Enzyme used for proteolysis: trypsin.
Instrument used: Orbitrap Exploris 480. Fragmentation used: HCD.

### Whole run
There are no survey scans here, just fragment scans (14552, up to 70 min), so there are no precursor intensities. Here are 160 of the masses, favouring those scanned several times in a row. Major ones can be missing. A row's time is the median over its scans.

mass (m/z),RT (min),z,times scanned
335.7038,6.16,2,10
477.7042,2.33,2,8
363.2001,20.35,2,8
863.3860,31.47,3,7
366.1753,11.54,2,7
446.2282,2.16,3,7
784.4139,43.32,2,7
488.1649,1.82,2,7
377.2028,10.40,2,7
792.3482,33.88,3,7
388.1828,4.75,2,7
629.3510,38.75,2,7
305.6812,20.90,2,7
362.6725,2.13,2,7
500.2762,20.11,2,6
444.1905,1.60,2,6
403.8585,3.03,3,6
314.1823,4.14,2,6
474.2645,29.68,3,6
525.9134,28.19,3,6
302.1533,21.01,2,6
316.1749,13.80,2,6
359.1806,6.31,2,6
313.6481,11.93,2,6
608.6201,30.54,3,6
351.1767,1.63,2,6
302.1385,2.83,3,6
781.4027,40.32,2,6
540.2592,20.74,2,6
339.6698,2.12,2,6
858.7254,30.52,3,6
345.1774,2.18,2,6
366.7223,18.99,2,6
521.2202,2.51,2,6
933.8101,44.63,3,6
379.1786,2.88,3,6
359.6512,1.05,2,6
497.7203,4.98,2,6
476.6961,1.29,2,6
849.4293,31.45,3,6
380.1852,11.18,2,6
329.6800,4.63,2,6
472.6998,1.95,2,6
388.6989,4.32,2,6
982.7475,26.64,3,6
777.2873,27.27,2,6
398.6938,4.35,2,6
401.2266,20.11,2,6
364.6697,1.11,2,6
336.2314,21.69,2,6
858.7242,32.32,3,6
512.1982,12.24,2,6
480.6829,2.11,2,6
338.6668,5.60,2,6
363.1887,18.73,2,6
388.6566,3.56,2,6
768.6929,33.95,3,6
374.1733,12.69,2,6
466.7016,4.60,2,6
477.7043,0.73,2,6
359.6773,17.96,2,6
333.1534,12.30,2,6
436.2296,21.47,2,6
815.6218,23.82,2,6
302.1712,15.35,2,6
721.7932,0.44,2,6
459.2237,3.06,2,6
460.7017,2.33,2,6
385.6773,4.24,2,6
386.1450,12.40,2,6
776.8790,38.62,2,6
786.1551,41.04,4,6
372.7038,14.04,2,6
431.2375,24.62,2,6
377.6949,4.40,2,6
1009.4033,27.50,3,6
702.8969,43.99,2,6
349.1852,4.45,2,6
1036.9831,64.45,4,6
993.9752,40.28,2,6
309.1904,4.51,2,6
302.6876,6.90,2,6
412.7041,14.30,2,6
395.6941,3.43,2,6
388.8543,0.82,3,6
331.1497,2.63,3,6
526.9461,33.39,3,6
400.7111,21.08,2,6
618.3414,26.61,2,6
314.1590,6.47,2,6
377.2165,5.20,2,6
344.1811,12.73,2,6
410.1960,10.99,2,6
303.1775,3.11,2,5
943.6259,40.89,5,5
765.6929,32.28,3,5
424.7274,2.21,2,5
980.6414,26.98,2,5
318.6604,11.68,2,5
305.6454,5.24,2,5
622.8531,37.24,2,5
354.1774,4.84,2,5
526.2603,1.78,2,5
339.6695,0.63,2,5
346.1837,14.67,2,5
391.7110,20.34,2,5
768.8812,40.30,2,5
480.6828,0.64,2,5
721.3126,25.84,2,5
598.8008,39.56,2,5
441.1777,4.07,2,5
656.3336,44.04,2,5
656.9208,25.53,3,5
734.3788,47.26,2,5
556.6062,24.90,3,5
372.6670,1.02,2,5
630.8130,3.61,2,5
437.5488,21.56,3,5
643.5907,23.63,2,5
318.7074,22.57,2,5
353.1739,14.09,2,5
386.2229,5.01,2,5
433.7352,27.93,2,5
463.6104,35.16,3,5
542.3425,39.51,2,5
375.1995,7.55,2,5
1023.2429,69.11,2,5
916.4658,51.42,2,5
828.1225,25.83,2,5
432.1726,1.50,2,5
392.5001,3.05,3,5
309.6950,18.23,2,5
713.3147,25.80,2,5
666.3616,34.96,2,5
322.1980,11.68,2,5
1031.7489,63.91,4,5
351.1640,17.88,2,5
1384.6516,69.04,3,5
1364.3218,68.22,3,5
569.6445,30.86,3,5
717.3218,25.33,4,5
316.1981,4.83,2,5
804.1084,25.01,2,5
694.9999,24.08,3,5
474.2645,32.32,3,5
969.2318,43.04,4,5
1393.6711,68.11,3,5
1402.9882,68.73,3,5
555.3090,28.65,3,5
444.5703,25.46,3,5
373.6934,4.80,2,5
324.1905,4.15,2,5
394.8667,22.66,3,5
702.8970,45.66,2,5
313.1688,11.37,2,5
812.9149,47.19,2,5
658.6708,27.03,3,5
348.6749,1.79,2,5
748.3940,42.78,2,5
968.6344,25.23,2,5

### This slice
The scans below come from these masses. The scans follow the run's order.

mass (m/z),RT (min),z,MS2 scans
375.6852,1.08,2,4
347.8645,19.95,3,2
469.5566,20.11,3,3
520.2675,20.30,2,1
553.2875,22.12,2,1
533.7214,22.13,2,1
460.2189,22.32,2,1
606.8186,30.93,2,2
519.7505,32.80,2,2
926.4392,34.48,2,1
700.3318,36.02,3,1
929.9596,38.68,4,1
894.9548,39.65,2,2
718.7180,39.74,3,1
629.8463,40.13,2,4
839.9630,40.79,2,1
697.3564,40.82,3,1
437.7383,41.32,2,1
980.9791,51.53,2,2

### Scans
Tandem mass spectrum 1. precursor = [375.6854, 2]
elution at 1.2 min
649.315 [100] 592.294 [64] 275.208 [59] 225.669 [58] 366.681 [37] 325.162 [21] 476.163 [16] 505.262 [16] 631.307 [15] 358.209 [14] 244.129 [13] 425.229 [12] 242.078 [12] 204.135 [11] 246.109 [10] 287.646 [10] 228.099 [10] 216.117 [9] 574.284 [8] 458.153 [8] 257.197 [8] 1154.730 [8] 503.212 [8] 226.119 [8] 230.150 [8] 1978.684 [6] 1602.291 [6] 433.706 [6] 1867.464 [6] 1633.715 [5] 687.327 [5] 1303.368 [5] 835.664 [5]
Peaks accounted for: 275.208 (y2) | 505.262 (y4) | 592.294 (y5) | 649.315 (y6) | 325.162 (y6 2+) | 246.109 (b3) | 476.163 (b5) | 257.197 (y2-H2O) | 244.129 (y4-H2O 2+) | 574.284 (y5-H2O) | 287.646 (y5-H2O 2+) | 631.307 (y6-H2O) | 228.099 (b3-H2O) | 458.153 (b5-H2O) | 366.681 (precursor-H2O 2+)
Match: TGSDDKK
P(correct): 0.95

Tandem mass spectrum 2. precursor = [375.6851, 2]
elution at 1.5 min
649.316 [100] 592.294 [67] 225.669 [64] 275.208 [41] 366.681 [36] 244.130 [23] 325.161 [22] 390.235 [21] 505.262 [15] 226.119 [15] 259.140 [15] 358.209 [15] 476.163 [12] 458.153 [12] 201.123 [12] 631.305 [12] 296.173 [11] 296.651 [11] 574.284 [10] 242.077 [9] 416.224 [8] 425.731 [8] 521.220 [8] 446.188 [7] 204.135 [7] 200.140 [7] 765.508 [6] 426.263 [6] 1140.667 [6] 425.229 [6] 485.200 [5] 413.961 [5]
Same precursor as scan 1 and at about the same time. The peaks in common include scan 1's b5, y2, y4, y5, y6 and y6 2+.
Peaks accounted for: 275.208 (y2) | 390.235 (y3) | 505.262 (y4) | 592.294 (y5) | 296.651 (y5 2+) | 649.316 (y6) | 325.161 (y6 2+) | 476.163 (b5) | 244.130 (y4-H2O 2+) | 574.284 (y5-H2O) | 631.305 (y6-H2O) | 458.153 (b5-H2O) | 366.681 (precursor-H2O 2+) | 446.188 (int SDDK)
Match: TGSDDKK
P(correct): 0.99

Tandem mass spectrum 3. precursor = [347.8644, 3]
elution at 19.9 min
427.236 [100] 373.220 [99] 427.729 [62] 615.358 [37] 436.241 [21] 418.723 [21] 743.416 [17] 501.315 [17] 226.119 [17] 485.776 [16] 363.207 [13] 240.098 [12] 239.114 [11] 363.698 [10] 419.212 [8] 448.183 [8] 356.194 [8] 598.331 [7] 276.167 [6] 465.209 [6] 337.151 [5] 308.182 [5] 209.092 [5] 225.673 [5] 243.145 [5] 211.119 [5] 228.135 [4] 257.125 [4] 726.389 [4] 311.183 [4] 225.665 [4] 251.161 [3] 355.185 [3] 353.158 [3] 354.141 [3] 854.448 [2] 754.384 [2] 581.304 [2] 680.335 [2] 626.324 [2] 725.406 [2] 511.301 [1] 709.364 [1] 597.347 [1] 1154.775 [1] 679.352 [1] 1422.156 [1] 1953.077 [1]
Peaks accounted for: 276.167 (y2) | 373.220 (y3) | 501.315 (y4) | 251.161 (y4 2+) | 615.358 (y5) | 308.182 (y5 2+) | 743.416 (y6) | 436.241 (y7 2+) | 485.776 (y8 2+) | 356.194 (y3-NH3) | 597.347 (y5-H2O) | 598.331 (y5-NH3) | 725.406 (y6-H2O) | 726.389 (y6-NH3) | 363.207 (y6-H2O 2+) | 363.698 (y6-NH3 2+) | 854.448 (y7-NH3) | 427.729 (y7-NH3 2+) | 228.135 (int VQ) | 243.145 (int NK) | 257.125 (int QQ)
Match: AVQQNKPTR
P(correct): 0.99

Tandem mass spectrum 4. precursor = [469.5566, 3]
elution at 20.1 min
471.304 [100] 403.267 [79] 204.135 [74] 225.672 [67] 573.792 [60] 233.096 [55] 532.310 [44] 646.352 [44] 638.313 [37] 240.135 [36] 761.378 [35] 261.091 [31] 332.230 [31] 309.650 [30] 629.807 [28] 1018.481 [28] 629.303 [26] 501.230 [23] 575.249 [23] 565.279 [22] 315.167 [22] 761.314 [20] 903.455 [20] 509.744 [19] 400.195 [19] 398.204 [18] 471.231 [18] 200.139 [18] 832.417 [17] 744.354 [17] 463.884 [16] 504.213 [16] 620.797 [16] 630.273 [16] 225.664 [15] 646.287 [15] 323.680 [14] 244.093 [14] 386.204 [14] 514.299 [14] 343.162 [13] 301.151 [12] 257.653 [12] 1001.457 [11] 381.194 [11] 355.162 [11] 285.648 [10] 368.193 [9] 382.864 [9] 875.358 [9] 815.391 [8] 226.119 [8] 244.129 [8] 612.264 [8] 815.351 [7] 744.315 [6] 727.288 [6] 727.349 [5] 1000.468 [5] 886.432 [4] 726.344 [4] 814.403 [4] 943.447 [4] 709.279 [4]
Peaks accounted for: 204.135 (y2) | 332.230 (y3) | 403.267 (y4) | 532.310 (y5) | 646.352 (y6) | 323.680 (y6 2+) | 761.378 (y7) | 381.194 (y7 2+) | 832.417 (y8) | 903.455 (y9) | 1018.481 (y10) | 509.744 (y10 2+) | 573.792 (y11 2+) | 382.864 (y11 3+) | 638.313 (y12 2+) | 261.091 (b2) | 504.213 (b4) | 575.249 (b5) | 646.287 (b6) | 761.314 (b7) | 875.358 (b8) | 514.299 (y5-H2O) | 257.653 (y5-H2O 2+) | 315.167 (y6-NH3 2+) | 744.354 (y7-NH3) | 814.403 (y8-H2O) | 815.391 (y8-NH3) | 886.432 (y9-NH3) | 1000.468 (y10-H2O) | 1001.457 (y10-NH3) | 501.230 (y10-NH3 2+) | 565.279 (y11-NH3 2+) | 629.303 (y12-H2O 2+) | 233.096 (a2) | 463.884 (precursor-NH3 3+) | 200.139 (int AK) | 244.093 (int NE) | 244.129 (int KD) | 386.204 (int KDAA) | 629.807 (y12-H2O 2+ 13C)
Match: MEKDAADNEAKGK
P(correct): 0.99

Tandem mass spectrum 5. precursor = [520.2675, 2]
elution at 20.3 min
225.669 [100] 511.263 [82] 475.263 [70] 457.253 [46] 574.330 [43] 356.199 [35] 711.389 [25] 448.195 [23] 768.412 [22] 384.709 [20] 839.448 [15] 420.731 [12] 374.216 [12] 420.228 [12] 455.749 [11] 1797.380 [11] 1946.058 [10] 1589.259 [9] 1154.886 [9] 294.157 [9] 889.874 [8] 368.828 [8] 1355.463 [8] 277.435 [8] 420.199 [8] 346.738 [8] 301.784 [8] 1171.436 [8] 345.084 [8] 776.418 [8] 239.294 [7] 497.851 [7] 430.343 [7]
Peaks accounted for: 374.216 (y3) | 475.263 (y4) | 574.330 (y5) | 711.389 (y6) | 356.199 (y6 2+) | 768.412 (y7) | 384.709 (y7 2+) | 839.448 (y8) | 420.228 (y8 2+) | 455.749 (y9 2+) | 457.253 (y4-H2O) | 448.195 (b5-H2O) | 511.263 (precursor-H2O 2+) | 294.157 (int GHV) | 420.731 (y8 2+ 13C)
Match: EAAGHVTQAR
P(correct): 0.99

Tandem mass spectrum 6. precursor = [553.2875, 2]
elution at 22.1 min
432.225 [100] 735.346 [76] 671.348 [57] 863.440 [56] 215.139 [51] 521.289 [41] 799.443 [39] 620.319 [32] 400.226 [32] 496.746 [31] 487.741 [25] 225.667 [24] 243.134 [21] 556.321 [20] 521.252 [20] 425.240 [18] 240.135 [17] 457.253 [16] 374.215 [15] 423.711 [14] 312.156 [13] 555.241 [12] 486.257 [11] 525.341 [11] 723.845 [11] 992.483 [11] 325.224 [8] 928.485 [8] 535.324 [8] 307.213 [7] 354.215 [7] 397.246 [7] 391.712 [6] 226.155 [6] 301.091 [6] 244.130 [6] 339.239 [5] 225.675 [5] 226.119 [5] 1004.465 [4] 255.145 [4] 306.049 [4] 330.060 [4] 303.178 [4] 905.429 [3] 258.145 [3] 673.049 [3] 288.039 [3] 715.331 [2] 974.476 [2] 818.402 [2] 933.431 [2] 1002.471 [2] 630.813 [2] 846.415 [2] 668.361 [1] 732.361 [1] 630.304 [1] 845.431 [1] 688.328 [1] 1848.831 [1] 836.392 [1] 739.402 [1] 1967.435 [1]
Peaks accounted for: 303.178 (y2) | 374.215 (y3) | 521.252 (y4) | 620.319 (y5) | 735.346 (y6) | 863.440 (y7) | 432.225 (y7 2+) | 992.483 (y8) | 496.746 (y8 2+) | 243.134 (b2) | 486.257 (b4) | 732.361 (b6) | 457.253 (y4-CH4SO) | 556.321 (y5-CH4SO) | 671.348 (y6-CH4SO) | 799.443 (y7-CH4SO) | 845.431 (y7-H2O) | 846.415 (y7-NH3) | 400.226 (y7-CH4SO 2+) | 423.711 (y7-NH3 2+) | 928.485 (y8-CH4SO) | 974.476 (y8-H2O) | 487.741 (y8-H2O 2+) | 668.361 (b6-CH4SO) | 715.331 (b6-NH3) | 739.402 (b7-CH4SO) | 215.139 (a2) | 521.289 (precursor-CH4SO 2+) | 240.135 (int EK-H2O) | 244.130 (int KD) | 258.145 (int EK)
Match: LEKDVM(ox)AQR
P(correct): 0.99

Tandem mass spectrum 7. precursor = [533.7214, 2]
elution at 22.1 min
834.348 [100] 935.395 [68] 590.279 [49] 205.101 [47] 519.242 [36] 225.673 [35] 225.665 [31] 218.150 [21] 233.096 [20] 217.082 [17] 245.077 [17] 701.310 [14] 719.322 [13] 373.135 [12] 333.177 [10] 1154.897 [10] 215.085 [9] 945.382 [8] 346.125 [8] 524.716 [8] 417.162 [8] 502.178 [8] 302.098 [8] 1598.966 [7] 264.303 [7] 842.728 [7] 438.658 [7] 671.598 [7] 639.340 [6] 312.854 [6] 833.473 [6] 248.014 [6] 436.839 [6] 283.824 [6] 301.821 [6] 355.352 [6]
Peaks accounted for: 218.150 (y2) | 333.177 (y3) | 519.242 (y5) | 590.279 (y6) | 719.322 (y7) | 834.348 (y8) | 935.395 (y9) | 233.096 (b2) | 701.310 (y7-H2O) | 215.085 (b2-H2O) | 205.101 (a2) | 524.716 (precursor-H2O 2+) | 217.082 (int TD) | 245.077 (int DE) | 302.098 (int GED) | 346.125 (int TDE) | 373.135 (int DEAG) | 417.162 (int TDEA)
Match: MTDEAGEDAK
P(correct): 0.99

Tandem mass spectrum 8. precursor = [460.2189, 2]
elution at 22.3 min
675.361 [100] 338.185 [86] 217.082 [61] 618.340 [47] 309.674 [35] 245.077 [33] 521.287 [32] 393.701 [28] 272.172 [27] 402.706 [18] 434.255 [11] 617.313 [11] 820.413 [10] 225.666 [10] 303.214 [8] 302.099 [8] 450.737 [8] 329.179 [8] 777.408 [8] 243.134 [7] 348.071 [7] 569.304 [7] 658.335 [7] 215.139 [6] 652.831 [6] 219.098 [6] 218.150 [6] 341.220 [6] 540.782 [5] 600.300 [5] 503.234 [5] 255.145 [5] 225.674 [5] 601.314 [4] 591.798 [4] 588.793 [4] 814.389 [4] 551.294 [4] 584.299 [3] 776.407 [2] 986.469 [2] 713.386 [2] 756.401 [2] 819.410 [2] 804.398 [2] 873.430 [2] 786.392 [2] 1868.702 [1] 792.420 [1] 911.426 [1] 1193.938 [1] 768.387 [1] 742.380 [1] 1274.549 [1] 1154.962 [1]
Peaks accounted for: 303.214 (y2) | 434.255 (y3) | 521.287 (y4) | 618.340 (y5) | 309.674 (y5 2+) | 675.361 (y6) | 338.185 (y6 2+) | 804.398 (y7) | 402.706 (y7 2+) | 245.077 (b2) | 302.099 (b3) | 601.314 (y5-NH3) | 658.335 (y6-NH3) | 329.179 (y6-H2O 2+) | 786.392 (y7-H2O) | 393.701 (y7-H2O 2+) | 217.082 (a2)
Match: DEGPSMKR
P(correct): 0.99

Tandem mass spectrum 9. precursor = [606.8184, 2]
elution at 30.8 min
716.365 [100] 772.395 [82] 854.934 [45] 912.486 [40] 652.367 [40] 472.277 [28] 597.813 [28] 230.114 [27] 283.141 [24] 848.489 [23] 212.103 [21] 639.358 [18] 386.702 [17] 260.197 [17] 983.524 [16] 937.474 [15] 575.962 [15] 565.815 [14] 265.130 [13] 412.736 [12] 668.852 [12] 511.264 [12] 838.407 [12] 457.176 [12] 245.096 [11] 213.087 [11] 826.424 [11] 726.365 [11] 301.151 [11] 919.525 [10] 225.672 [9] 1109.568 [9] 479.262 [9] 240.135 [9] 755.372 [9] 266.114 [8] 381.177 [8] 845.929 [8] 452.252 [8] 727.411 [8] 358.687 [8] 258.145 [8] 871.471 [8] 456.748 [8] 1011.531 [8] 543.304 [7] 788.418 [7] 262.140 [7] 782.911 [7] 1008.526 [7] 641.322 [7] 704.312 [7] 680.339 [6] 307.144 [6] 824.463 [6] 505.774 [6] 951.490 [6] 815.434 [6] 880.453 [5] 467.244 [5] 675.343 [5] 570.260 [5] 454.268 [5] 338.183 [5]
Peaks accounted for: 260.197 (y2) | 472.277 (y4) | 716.365 (y6) | 358.687 (y6 2+) | 815.434 (y7) | 912.486 (y8) | 456.748 (y8 2+) | 983.524 (y9) | 230.114 (b2) | 301.151 (b3) | 838.407 (b8) | 454.268 (y4-H2O) | 652.367 (y6-CH4SO) | 848.489 (y8-CH4SO) | 919.525 (y9-CH4SO) | 212.103 (b2-H2O) | 213.087 (b2-NH3) | 283.141 (b3-H2O) | 381.177 (b4-NH3) | 479.262 (b5-H2O) | 597.813 (precursor-H2O 2+) | 457.176 (int PM(ox)PD) | 570.260 (int PM(ox)PDL)
Match: QTAPVPM(ox)PDLK
P(correct): 0.95

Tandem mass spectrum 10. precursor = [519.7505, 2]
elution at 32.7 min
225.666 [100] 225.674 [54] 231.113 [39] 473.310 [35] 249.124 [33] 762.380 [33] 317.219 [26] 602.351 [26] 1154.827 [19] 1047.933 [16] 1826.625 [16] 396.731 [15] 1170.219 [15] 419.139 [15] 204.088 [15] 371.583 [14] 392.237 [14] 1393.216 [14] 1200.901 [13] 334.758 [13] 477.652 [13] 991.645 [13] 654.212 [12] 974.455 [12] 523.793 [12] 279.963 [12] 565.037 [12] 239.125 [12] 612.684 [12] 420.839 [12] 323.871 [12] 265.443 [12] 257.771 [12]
Peaks accounted for: 317.219 (y3) | 473.310 (y5) | 602.351 (y6) | 762.380 (y7) | 419.139 (b3-H2O) | 249.124 (a2)
Match: EFC(cam)EGVGLK
P(correct): 0.99

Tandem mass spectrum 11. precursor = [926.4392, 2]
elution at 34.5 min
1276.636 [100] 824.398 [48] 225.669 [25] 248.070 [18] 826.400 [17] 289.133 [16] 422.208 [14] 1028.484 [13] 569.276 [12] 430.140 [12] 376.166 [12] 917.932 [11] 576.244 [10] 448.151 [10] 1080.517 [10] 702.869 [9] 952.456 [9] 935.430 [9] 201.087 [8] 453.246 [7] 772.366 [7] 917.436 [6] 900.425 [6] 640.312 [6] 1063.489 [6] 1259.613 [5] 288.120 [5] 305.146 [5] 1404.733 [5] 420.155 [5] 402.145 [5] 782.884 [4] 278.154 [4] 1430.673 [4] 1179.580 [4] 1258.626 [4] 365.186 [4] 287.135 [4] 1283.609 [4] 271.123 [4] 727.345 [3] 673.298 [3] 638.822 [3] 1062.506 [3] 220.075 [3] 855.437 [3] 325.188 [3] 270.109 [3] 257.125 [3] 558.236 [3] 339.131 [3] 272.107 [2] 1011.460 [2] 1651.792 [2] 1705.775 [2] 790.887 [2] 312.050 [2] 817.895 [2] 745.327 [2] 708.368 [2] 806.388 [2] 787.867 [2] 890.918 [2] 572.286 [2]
Peaks accounted for: 278.154 (y2) | 365.186 (y3) | 422.208 (y4) | 569.276 (y5) | 640.312 (y6) | 727.345 (y7) | 824.398 (y8) | 952.456 (y9) | 1080.517 (y10) | 1179.580 (y11) | 1276.636 (y12) | 638.822 (y12 2+) | 1404.733 (y13) | 702.869 (y13 2+) | 782.884 (y14 2+) | 1651.792 (y15) | 826.400 (y15 2+) | 890.918 (y16 2+) | 201.087 (b2) | 288.120 (b3) | 448.151 (b4) | 576.244 (b5) | 673.298 (b6) | 772.366 (b7) | 900.425 (b8) | 1028.484 (b9) | 1283.609 (b12) | 1430.673 (b13) | 787.867 (b15 2+) | 1705.775 (b16) | 806.388 (y8-H2O) | 935.430 (y9-NH3) | 1062.506 (y10-H2O) | 1063.489 (y10-NH3) | 1258.626 (y12-H2O) | 1259.613 (y12-NH3) | 817.895 (y15-NH3 2+) | 270.109 (b3-H2O) | 430.140 (b4-H2O) | 558.236 (b5-H2O) | 1011.460 (b9-NH3) | 420.155 (a4) | 917.436 (precursor-H2O 2+) | 917.932 (precursor-NH3 2+) | 220.075 (int SC(cam)-CO) | 248.070 (int SC(cam)) | 257.125 (int QQ) | 289.133 (int C(cam)K) | 325.188 (int PVQ) | 376.166 (int SC(cam)K) | 453.246 (int PVQQ)
Match: AESC(cam)KPVQQPSAFGSMK
P(correct): 0.99

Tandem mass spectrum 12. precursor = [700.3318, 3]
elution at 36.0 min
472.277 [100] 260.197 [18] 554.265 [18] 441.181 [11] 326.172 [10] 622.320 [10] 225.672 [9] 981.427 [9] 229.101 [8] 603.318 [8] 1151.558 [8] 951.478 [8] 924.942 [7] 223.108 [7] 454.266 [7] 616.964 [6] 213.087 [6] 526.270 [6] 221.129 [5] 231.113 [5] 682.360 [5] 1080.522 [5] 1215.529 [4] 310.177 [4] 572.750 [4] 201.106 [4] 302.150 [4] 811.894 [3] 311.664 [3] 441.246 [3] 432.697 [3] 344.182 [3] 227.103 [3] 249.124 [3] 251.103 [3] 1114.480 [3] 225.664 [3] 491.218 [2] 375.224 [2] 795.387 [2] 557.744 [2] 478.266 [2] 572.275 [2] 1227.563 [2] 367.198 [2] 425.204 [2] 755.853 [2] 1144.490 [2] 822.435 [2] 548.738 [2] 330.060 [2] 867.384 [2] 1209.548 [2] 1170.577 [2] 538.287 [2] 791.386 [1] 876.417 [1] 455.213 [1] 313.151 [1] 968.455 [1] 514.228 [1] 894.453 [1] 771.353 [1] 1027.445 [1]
Peaks accounted for: 310.177 (y2) | 367.198 (y3) | 622.320 (y6) | 311.664 (y6 2+) | 822.435 (y8) | 1170.577 (y11) | 811.894 (y15 2+) | 876.417 (y16 2+) | 924.942 (y17 2+) | 616.964 (y17 3+) | 968.455 (y18 2+) | 251.103 (b2) | 1114.480 (b10) | 557.744 (b10 2+) | 572.275 (b5-H2O) | 548.738 (b10-H2O 2+) | 223.108 (a2)
Match: YSPELDSHGQYSLPASGKY
P(correct): 0.90

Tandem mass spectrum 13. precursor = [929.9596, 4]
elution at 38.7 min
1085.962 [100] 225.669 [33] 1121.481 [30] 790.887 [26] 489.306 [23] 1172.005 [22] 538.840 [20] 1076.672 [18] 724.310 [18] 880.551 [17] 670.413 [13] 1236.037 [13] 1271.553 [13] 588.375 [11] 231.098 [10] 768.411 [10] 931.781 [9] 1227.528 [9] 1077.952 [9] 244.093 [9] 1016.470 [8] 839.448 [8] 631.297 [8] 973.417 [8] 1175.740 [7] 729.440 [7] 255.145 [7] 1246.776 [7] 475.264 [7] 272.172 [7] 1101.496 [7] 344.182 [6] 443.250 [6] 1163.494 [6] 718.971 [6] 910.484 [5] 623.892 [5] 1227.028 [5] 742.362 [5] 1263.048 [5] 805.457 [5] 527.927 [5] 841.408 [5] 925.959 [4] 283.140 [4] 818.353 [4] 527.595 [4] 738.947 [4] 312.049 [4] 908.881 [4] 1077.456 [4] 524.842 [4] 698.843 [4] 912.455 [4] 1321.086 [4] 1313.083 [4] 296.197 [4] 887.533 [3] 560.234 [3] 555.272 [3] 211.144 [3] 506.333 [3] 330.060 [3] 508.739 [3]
Peaks accounted for: 272.172 (y2) | 631.297 (y6) | 1016.470 (y9) | 508.739 (y9 2+) | 908.881 (y16 2+) | 1085.962 (y19 2+) | 724.310 (y19 3+) | 1121.481 (y20 2+) | 1172.005 (y21 2+) | 1236.037 (y22 2+) | 1271.553 (y23 2+) | 1321.086 (y24 2+) | 231.098 (b2) | 344.182 (b3) | 443.250 (b4) | 670.413 (b6) | 880.551 (b8) | 489.306 (b9 2+) | 1076.672 (b10) | 538.840 (b10 2+) | 1175.740 (b11) | 588.375 (b11 2+) | 1246.776 (b12) | 623.892 (b12 2+) | 255.145 (y2-NH3) | 1077.456 (y19-NH3 2+) | 1163.494 (y21-NH3 2+) | 1227.028 (y22-H2O 2+) | 1227.528 (y22-NH3 2+) | 1263.048 (y23-NH3 2+) | 729.440 (b14-H2O 2+) | 211.144 (int PL) | 244.093 (int EN) | 296.197 (int PVV) | 506.333 (int PLPVV) | 1077.952 (y19-NH3 2+ 13C)
Match: TELVKVPLPVVAQTAPEQQEENNADNRDNGGMPR
P(correct): 0.90

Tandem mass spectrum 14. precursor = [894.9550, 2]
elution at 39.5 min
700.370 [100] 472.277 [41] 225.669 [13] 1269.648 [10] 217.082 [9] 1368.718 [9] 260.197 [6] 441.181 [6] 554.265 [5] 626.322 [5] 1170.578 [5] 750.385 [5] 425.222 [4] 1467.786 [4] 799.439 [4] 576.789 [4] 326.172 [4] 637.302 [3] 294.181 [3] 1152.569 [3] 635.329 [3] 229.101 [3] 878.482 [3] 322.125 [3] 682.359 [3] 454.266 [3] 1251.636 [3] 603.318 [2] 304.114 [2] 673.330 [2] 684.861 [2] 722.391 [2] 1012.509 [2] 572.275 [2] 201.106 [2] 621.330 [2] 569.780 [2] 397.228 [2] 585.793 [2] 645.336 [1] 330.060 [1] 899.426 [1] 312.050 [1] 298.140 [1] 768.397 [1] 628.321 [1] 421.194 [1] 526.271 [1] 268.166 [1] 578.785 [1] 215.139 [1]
Peaks accounted for: 322.125 (y3) | 421.194 (y4) | 215.139 (b2) | 673.330 (b6) | 899.426 (b8) | 1012.509 (b9) | 1170.578 (b11) | 585.793 (b11 2+) | 1269.648 (b12) | 635.329 (b12 2+) | 1368.718 (b13) | 684.861 (b13 2+) | 1467.786 (b14) | 217.082 (y2-H2O) | 304.114 (y3-H2O) | 1152.569 (b11-H2O) | 576.789 (b11-H2O 2+) | 1251.636 (b12-H2O) | 626.322 (b12-H2O 2+) | 645.336 (a6)
Match: ITSFSHPEIGTVVVSES
P(correct): 0.99

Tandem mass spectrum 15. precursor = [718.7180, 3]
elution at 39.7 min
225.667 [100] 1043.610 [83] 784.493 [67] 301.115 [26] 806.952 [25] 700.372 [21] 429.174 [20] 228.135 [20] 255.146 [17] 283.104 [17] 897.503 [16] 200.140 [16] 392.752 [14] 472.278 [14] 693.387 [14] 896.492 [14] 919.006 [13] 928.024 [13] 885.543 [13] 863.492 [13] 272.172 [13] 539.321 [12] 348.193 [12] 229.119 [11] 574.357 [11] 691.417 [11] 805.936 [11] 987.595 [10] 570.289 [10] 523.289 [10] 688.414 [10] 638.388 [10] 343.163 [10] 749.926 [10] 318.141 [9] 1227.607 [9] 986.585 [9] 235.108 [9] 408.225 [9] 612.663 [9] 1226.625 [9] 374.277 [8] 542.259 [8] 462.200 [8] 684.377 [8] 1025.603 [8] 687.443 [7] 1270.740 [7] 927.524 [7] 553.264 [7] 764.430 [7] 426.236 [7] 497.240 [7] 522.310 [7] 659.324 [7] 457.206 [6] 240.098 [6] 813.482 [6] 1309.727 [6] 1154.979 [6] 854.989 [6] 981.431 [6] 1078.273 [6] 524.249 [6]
Peaks accounted for: 374.277 (y3) | 574.357 (y5) | 687.443 (y6) | 784.493 (y7) | 392.752 (y7 2+) | 885.543 (y8) | 986.585 (y9) | 1043.610 (y10) | 522.310 (y10 2+) | 1270.740 (y12) | 693.387 (y13 2+) | 749.926 (y14 2+) | 806.952 (y15 2+) | 863.492 (y16 2+) | 927.524 (y17 2+) | 301.115 (b3) | 429.174 (b4) | 542.259 (b5) | 1025.603 (y10-H2O) | 684.377 (y13-H2O 2+) | 919.006 (y17-NH3 2+) | 283.104 (b3-H2O) | 524.249 (b5-H2O) | 981.431 (b9-NH3) | 200.140 (int LN-CO) | 228.135 (int LN) | 229.119 (int LD) | 343.163 (int NLD) | 457.206 (int NLDN) | 539.321 (int PLAEK) | 638.388 (int PLAEKV) | 928.024 (y17 2+ 13C) | 987.595 (y9 13C)
Match: DGQQLNLDNIGTTPLAEKVK
P(correct): 0.99

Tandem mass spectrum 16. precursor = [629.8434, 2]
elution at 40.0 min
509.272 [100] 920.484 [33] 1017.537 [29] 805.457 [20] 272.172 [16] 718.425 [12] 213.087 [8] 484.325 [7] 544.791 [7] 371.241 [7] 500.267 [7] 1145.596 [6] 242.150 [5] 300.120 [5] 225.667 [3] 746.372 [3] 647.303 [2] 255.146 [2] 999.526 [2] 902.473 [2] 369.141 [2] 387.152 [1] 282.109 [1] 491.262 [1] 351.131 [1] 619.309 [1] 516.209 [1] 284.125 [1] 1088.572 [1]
Peaks accounted for: 920.484 (y8) | 1017.537 (y9) | 1088.572 (y10) | 1145.596 (y11) | 242.150 (b3)
Match: IGAPAAVQIQYQ
P(correct): 0.90

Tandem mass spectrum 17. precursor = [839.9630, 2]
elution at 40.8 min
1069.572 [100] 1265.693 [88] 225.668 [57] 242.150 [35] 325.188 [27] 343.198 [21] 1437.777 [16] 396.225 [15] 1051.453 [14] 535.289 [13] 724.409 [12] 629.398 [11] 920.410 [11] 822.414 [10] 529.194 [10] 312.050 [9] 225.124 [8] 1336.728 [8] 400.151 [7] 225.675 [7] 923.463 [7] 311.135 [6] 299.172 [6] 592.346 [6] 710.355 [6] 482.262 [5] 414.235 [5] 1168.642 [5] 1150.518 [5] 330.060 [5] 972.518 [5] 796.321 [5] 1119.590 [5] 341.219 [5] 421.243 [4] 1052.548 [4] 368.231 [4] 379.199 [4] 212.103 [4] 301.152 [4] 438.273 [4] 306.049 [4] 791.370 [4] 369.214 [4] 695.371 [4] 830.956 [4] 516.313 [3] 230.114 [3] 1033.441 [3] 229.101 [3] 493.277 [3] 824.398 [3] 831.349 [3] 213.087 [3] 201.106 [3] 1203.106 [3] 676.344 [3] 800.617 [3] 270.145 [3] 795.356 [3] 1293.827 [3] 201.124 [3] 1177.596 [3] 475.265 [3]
Peaks accounted for: 516.313 (y4) | 629.398 (y5) | 421.243 (y7 2+) | 972.518 (y8) | 1069.572 (y9) | 535.289 (y9 2+) | 1168.642 (y10) | 1265.693 (y11) | 1336.728 (y12) | 1437.777 (y13) | 242.150 (b2) | 343.198 (b3) | 414.235 (b4) | 1052.548 (y9-NH3) | 225.124 (b2-NH3) | 325.188 (b3-H2O) | 396.225 (b4-H2O) | 493.277 (b5-H2O) | 592.346 (b6-H2O) | 830.956 (precursor-H2O 2+) | 201.106 (int PM-CO) | 212.103 (int QT-H2O) | 213.087 (int PD) | 229.101 (int PM) | 230.114 (int QT) | 270.145 (int TAP) | 301.152 (int QTA) | 369.214 (int TAPV) | 482.262 (int PDLK(fo)) | 695.371 (int PDLK(fo)NV) | 710.355 (int PMPDLK(fo))
Match: LQTAPVPMPDLK(fo)NVK
P(correct): 0.50
Other candidates: LQTAPVPMPDLKNVK(fo) 0.40

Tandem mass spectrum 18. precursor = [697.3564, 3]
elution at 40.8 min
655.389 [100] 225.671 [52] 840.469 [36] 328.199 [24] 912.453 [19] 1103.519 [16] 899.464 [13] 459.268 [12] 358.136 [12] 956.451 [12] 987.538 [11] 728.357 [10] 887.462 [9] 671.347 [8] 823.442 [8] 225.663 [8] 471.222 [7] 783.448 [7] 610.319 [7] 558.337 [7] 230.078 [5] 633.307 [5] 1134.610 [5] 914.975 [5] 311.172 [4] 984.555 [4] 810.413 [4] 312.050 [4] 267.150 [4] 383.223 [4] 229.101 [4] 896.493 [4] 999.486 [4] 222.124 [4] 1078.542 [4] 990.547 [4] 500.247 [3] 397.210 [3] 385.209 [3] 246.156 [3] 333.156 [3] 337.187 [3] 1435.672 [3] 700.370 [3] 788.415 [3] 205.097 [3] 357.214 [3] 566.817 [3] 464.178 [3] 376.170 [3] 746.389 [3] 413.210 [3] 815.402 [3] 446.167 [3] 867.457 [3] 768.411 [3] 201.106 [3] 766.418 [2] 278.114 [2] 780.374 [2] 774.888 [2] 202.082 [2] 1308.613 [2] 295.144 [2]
Peaks accounted for: 246.156 (y2) | 459.268 (y4) | 558.337 (y5) | 655.389 (y6) | 328.199 (y6 2+) | 783.448 (y7) | 840.469 (y8) | 987.538 (y9) | 1134.610 (y10) | 230.078 (b2) | 358.136 (b3) | 471.222 (b4) | 728.357 (b6) | 413.210 (b7 2+) | 956.451 (b8) | 1103.519 (b9) | 1435.672 (b12) | 766.418 (y7-NH3) | 823.442 (y8-NH3) | 202.082 (a2) | 201.106 (int PM-CO) | 205.097 (int FG) | 229.101 (int PM) | 267.150 (int FF-CO) | 295.144 (int FF) | 311.172 (int PVN) | 333.156 (int FGQ) | 376.170 (int PMF)
Match: NDQLKEPMFFGQPVNVAR
P(correct): 0.99

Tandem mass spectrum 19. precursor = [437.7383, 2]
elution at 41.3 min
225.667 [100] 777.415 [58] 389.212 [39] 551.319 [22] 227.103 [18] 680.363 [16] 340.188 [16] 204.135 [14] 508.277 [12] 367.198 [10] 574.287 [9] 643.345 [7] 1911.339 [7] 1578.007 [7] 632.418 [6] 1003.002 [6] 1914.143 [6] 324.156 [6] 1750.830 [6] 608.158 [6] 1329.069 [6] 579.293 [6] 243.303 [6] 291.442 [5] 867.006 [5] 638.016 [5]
Peaks accounted for: 204.135 (y2) | 367.198 (y3) | 551.319 (y5) | 680.363 (y6) | 777.415 (y7) | 389.212 (y7 2+) | 324.156 (b3) | 508.277 (b5) | 227.103 (int PE) | 340.188 (int PEL) | 574.287 (int PELAY)
Match: PPELAYGK
P(correct): 0.99

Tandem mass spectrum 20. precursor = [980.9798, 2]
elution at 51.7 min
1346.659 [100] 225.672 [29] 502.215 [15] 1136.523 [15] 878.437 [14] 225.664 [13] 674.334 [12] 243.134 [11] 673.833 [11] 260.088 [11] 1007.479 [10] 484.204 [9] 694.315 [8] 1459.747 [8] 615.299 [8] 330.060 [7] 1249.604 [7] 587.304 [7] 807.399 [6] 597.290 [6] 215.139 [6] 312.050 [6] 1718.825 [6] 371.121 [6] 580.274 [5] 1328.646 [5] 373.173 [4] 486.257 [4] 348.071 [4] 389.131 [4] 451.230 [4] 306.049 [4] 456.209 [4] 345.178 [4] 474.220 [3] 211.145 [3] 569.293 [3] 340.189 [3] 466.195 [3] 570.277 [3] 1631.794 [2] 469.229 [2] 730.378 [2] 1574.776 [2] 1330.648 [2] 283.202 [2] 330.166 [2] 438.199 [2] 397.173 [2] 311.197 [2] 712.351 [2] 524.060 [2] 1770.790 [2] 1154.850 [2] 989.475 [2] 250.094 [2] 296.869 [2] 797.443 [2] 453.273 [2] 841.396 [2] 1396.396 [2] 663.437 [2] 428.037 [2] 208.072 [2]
Peaks accounted for: 451.230 (y3) | 580.274 (y4) | 694.315 (y5) | 807.399 (y6) | 878.437 (y7) | 1007.479 (y8) | 1136.523 (y9) | 1249.604 (y10) | 1346.659 (y11) | 673.833 (y11 2+) | 1459.747 (y12) | 730.378 (y12 2+) | 1574.776 (y13) | 1631.794 (y14) | 1718.825 (y15) | 243.134 (b2) | 330.166 (b3) | 502.215 (b5) | 615.299 (b6) | 712.351 (b7) | 989.475 (y8-H2O) | 1328.646 (y11-H2O) | 484.204 (b5-H2O) | 597.290 (b6-H2O) | 215.139 (a2) | 474.220 (a5) | 587.304 (a6) | 211.145 (int LP) | 260.088 (int SGD) | 340.189 (int PLE) | 373.173 (int SGDL) | 389.131 (int ESGD) | 453.273 (int LPLE) | 469.229 (int PLEE) | 674.334 (y11 2+ 13C)
Match: LESGDLPLEEALNEFER
P(correct): 0.99

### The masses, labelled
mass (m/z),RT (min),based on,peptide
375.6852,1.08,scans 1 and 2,TGSDDKK
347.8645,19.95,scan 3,AVQQNKPTR
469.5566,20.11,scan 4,MEKDAADNEAKGK
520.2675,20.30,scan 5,EAAGHVTQAR
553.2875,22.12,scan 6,LEKDVM(ox)AQR
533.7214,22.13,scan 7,MTDEAGEDAK
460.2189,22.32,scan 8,DEGPSMKR
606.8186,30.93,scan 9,QTAPVPM(ox)PDLK
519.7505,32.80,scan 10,EFC(cam)EGVGLK
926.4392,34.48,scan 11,AESC(cam)KPVQQPSAFGSMK
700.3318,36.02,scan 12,YSPELDSHGQYSLPASGKY
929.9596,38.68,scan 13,TELVKVPLPVVAQTAPEQQEENNADNRDNGGMPR
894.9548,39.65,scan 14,ITSFSHPEIGTVVVSES
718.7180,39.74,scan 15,DGQQLNLDNIGTTPLAEKVK
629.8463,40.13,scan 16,IGAPAAVQIQYQ
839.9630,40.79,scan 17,LQTAPVPMPDLK(fo)NVK (site uncertain)
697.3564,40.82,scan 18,NDQLKEPMFFGQPVNVAR
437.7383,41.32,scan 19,PPELAYGK
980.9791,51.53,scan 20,LESGDLPLEEALNEFER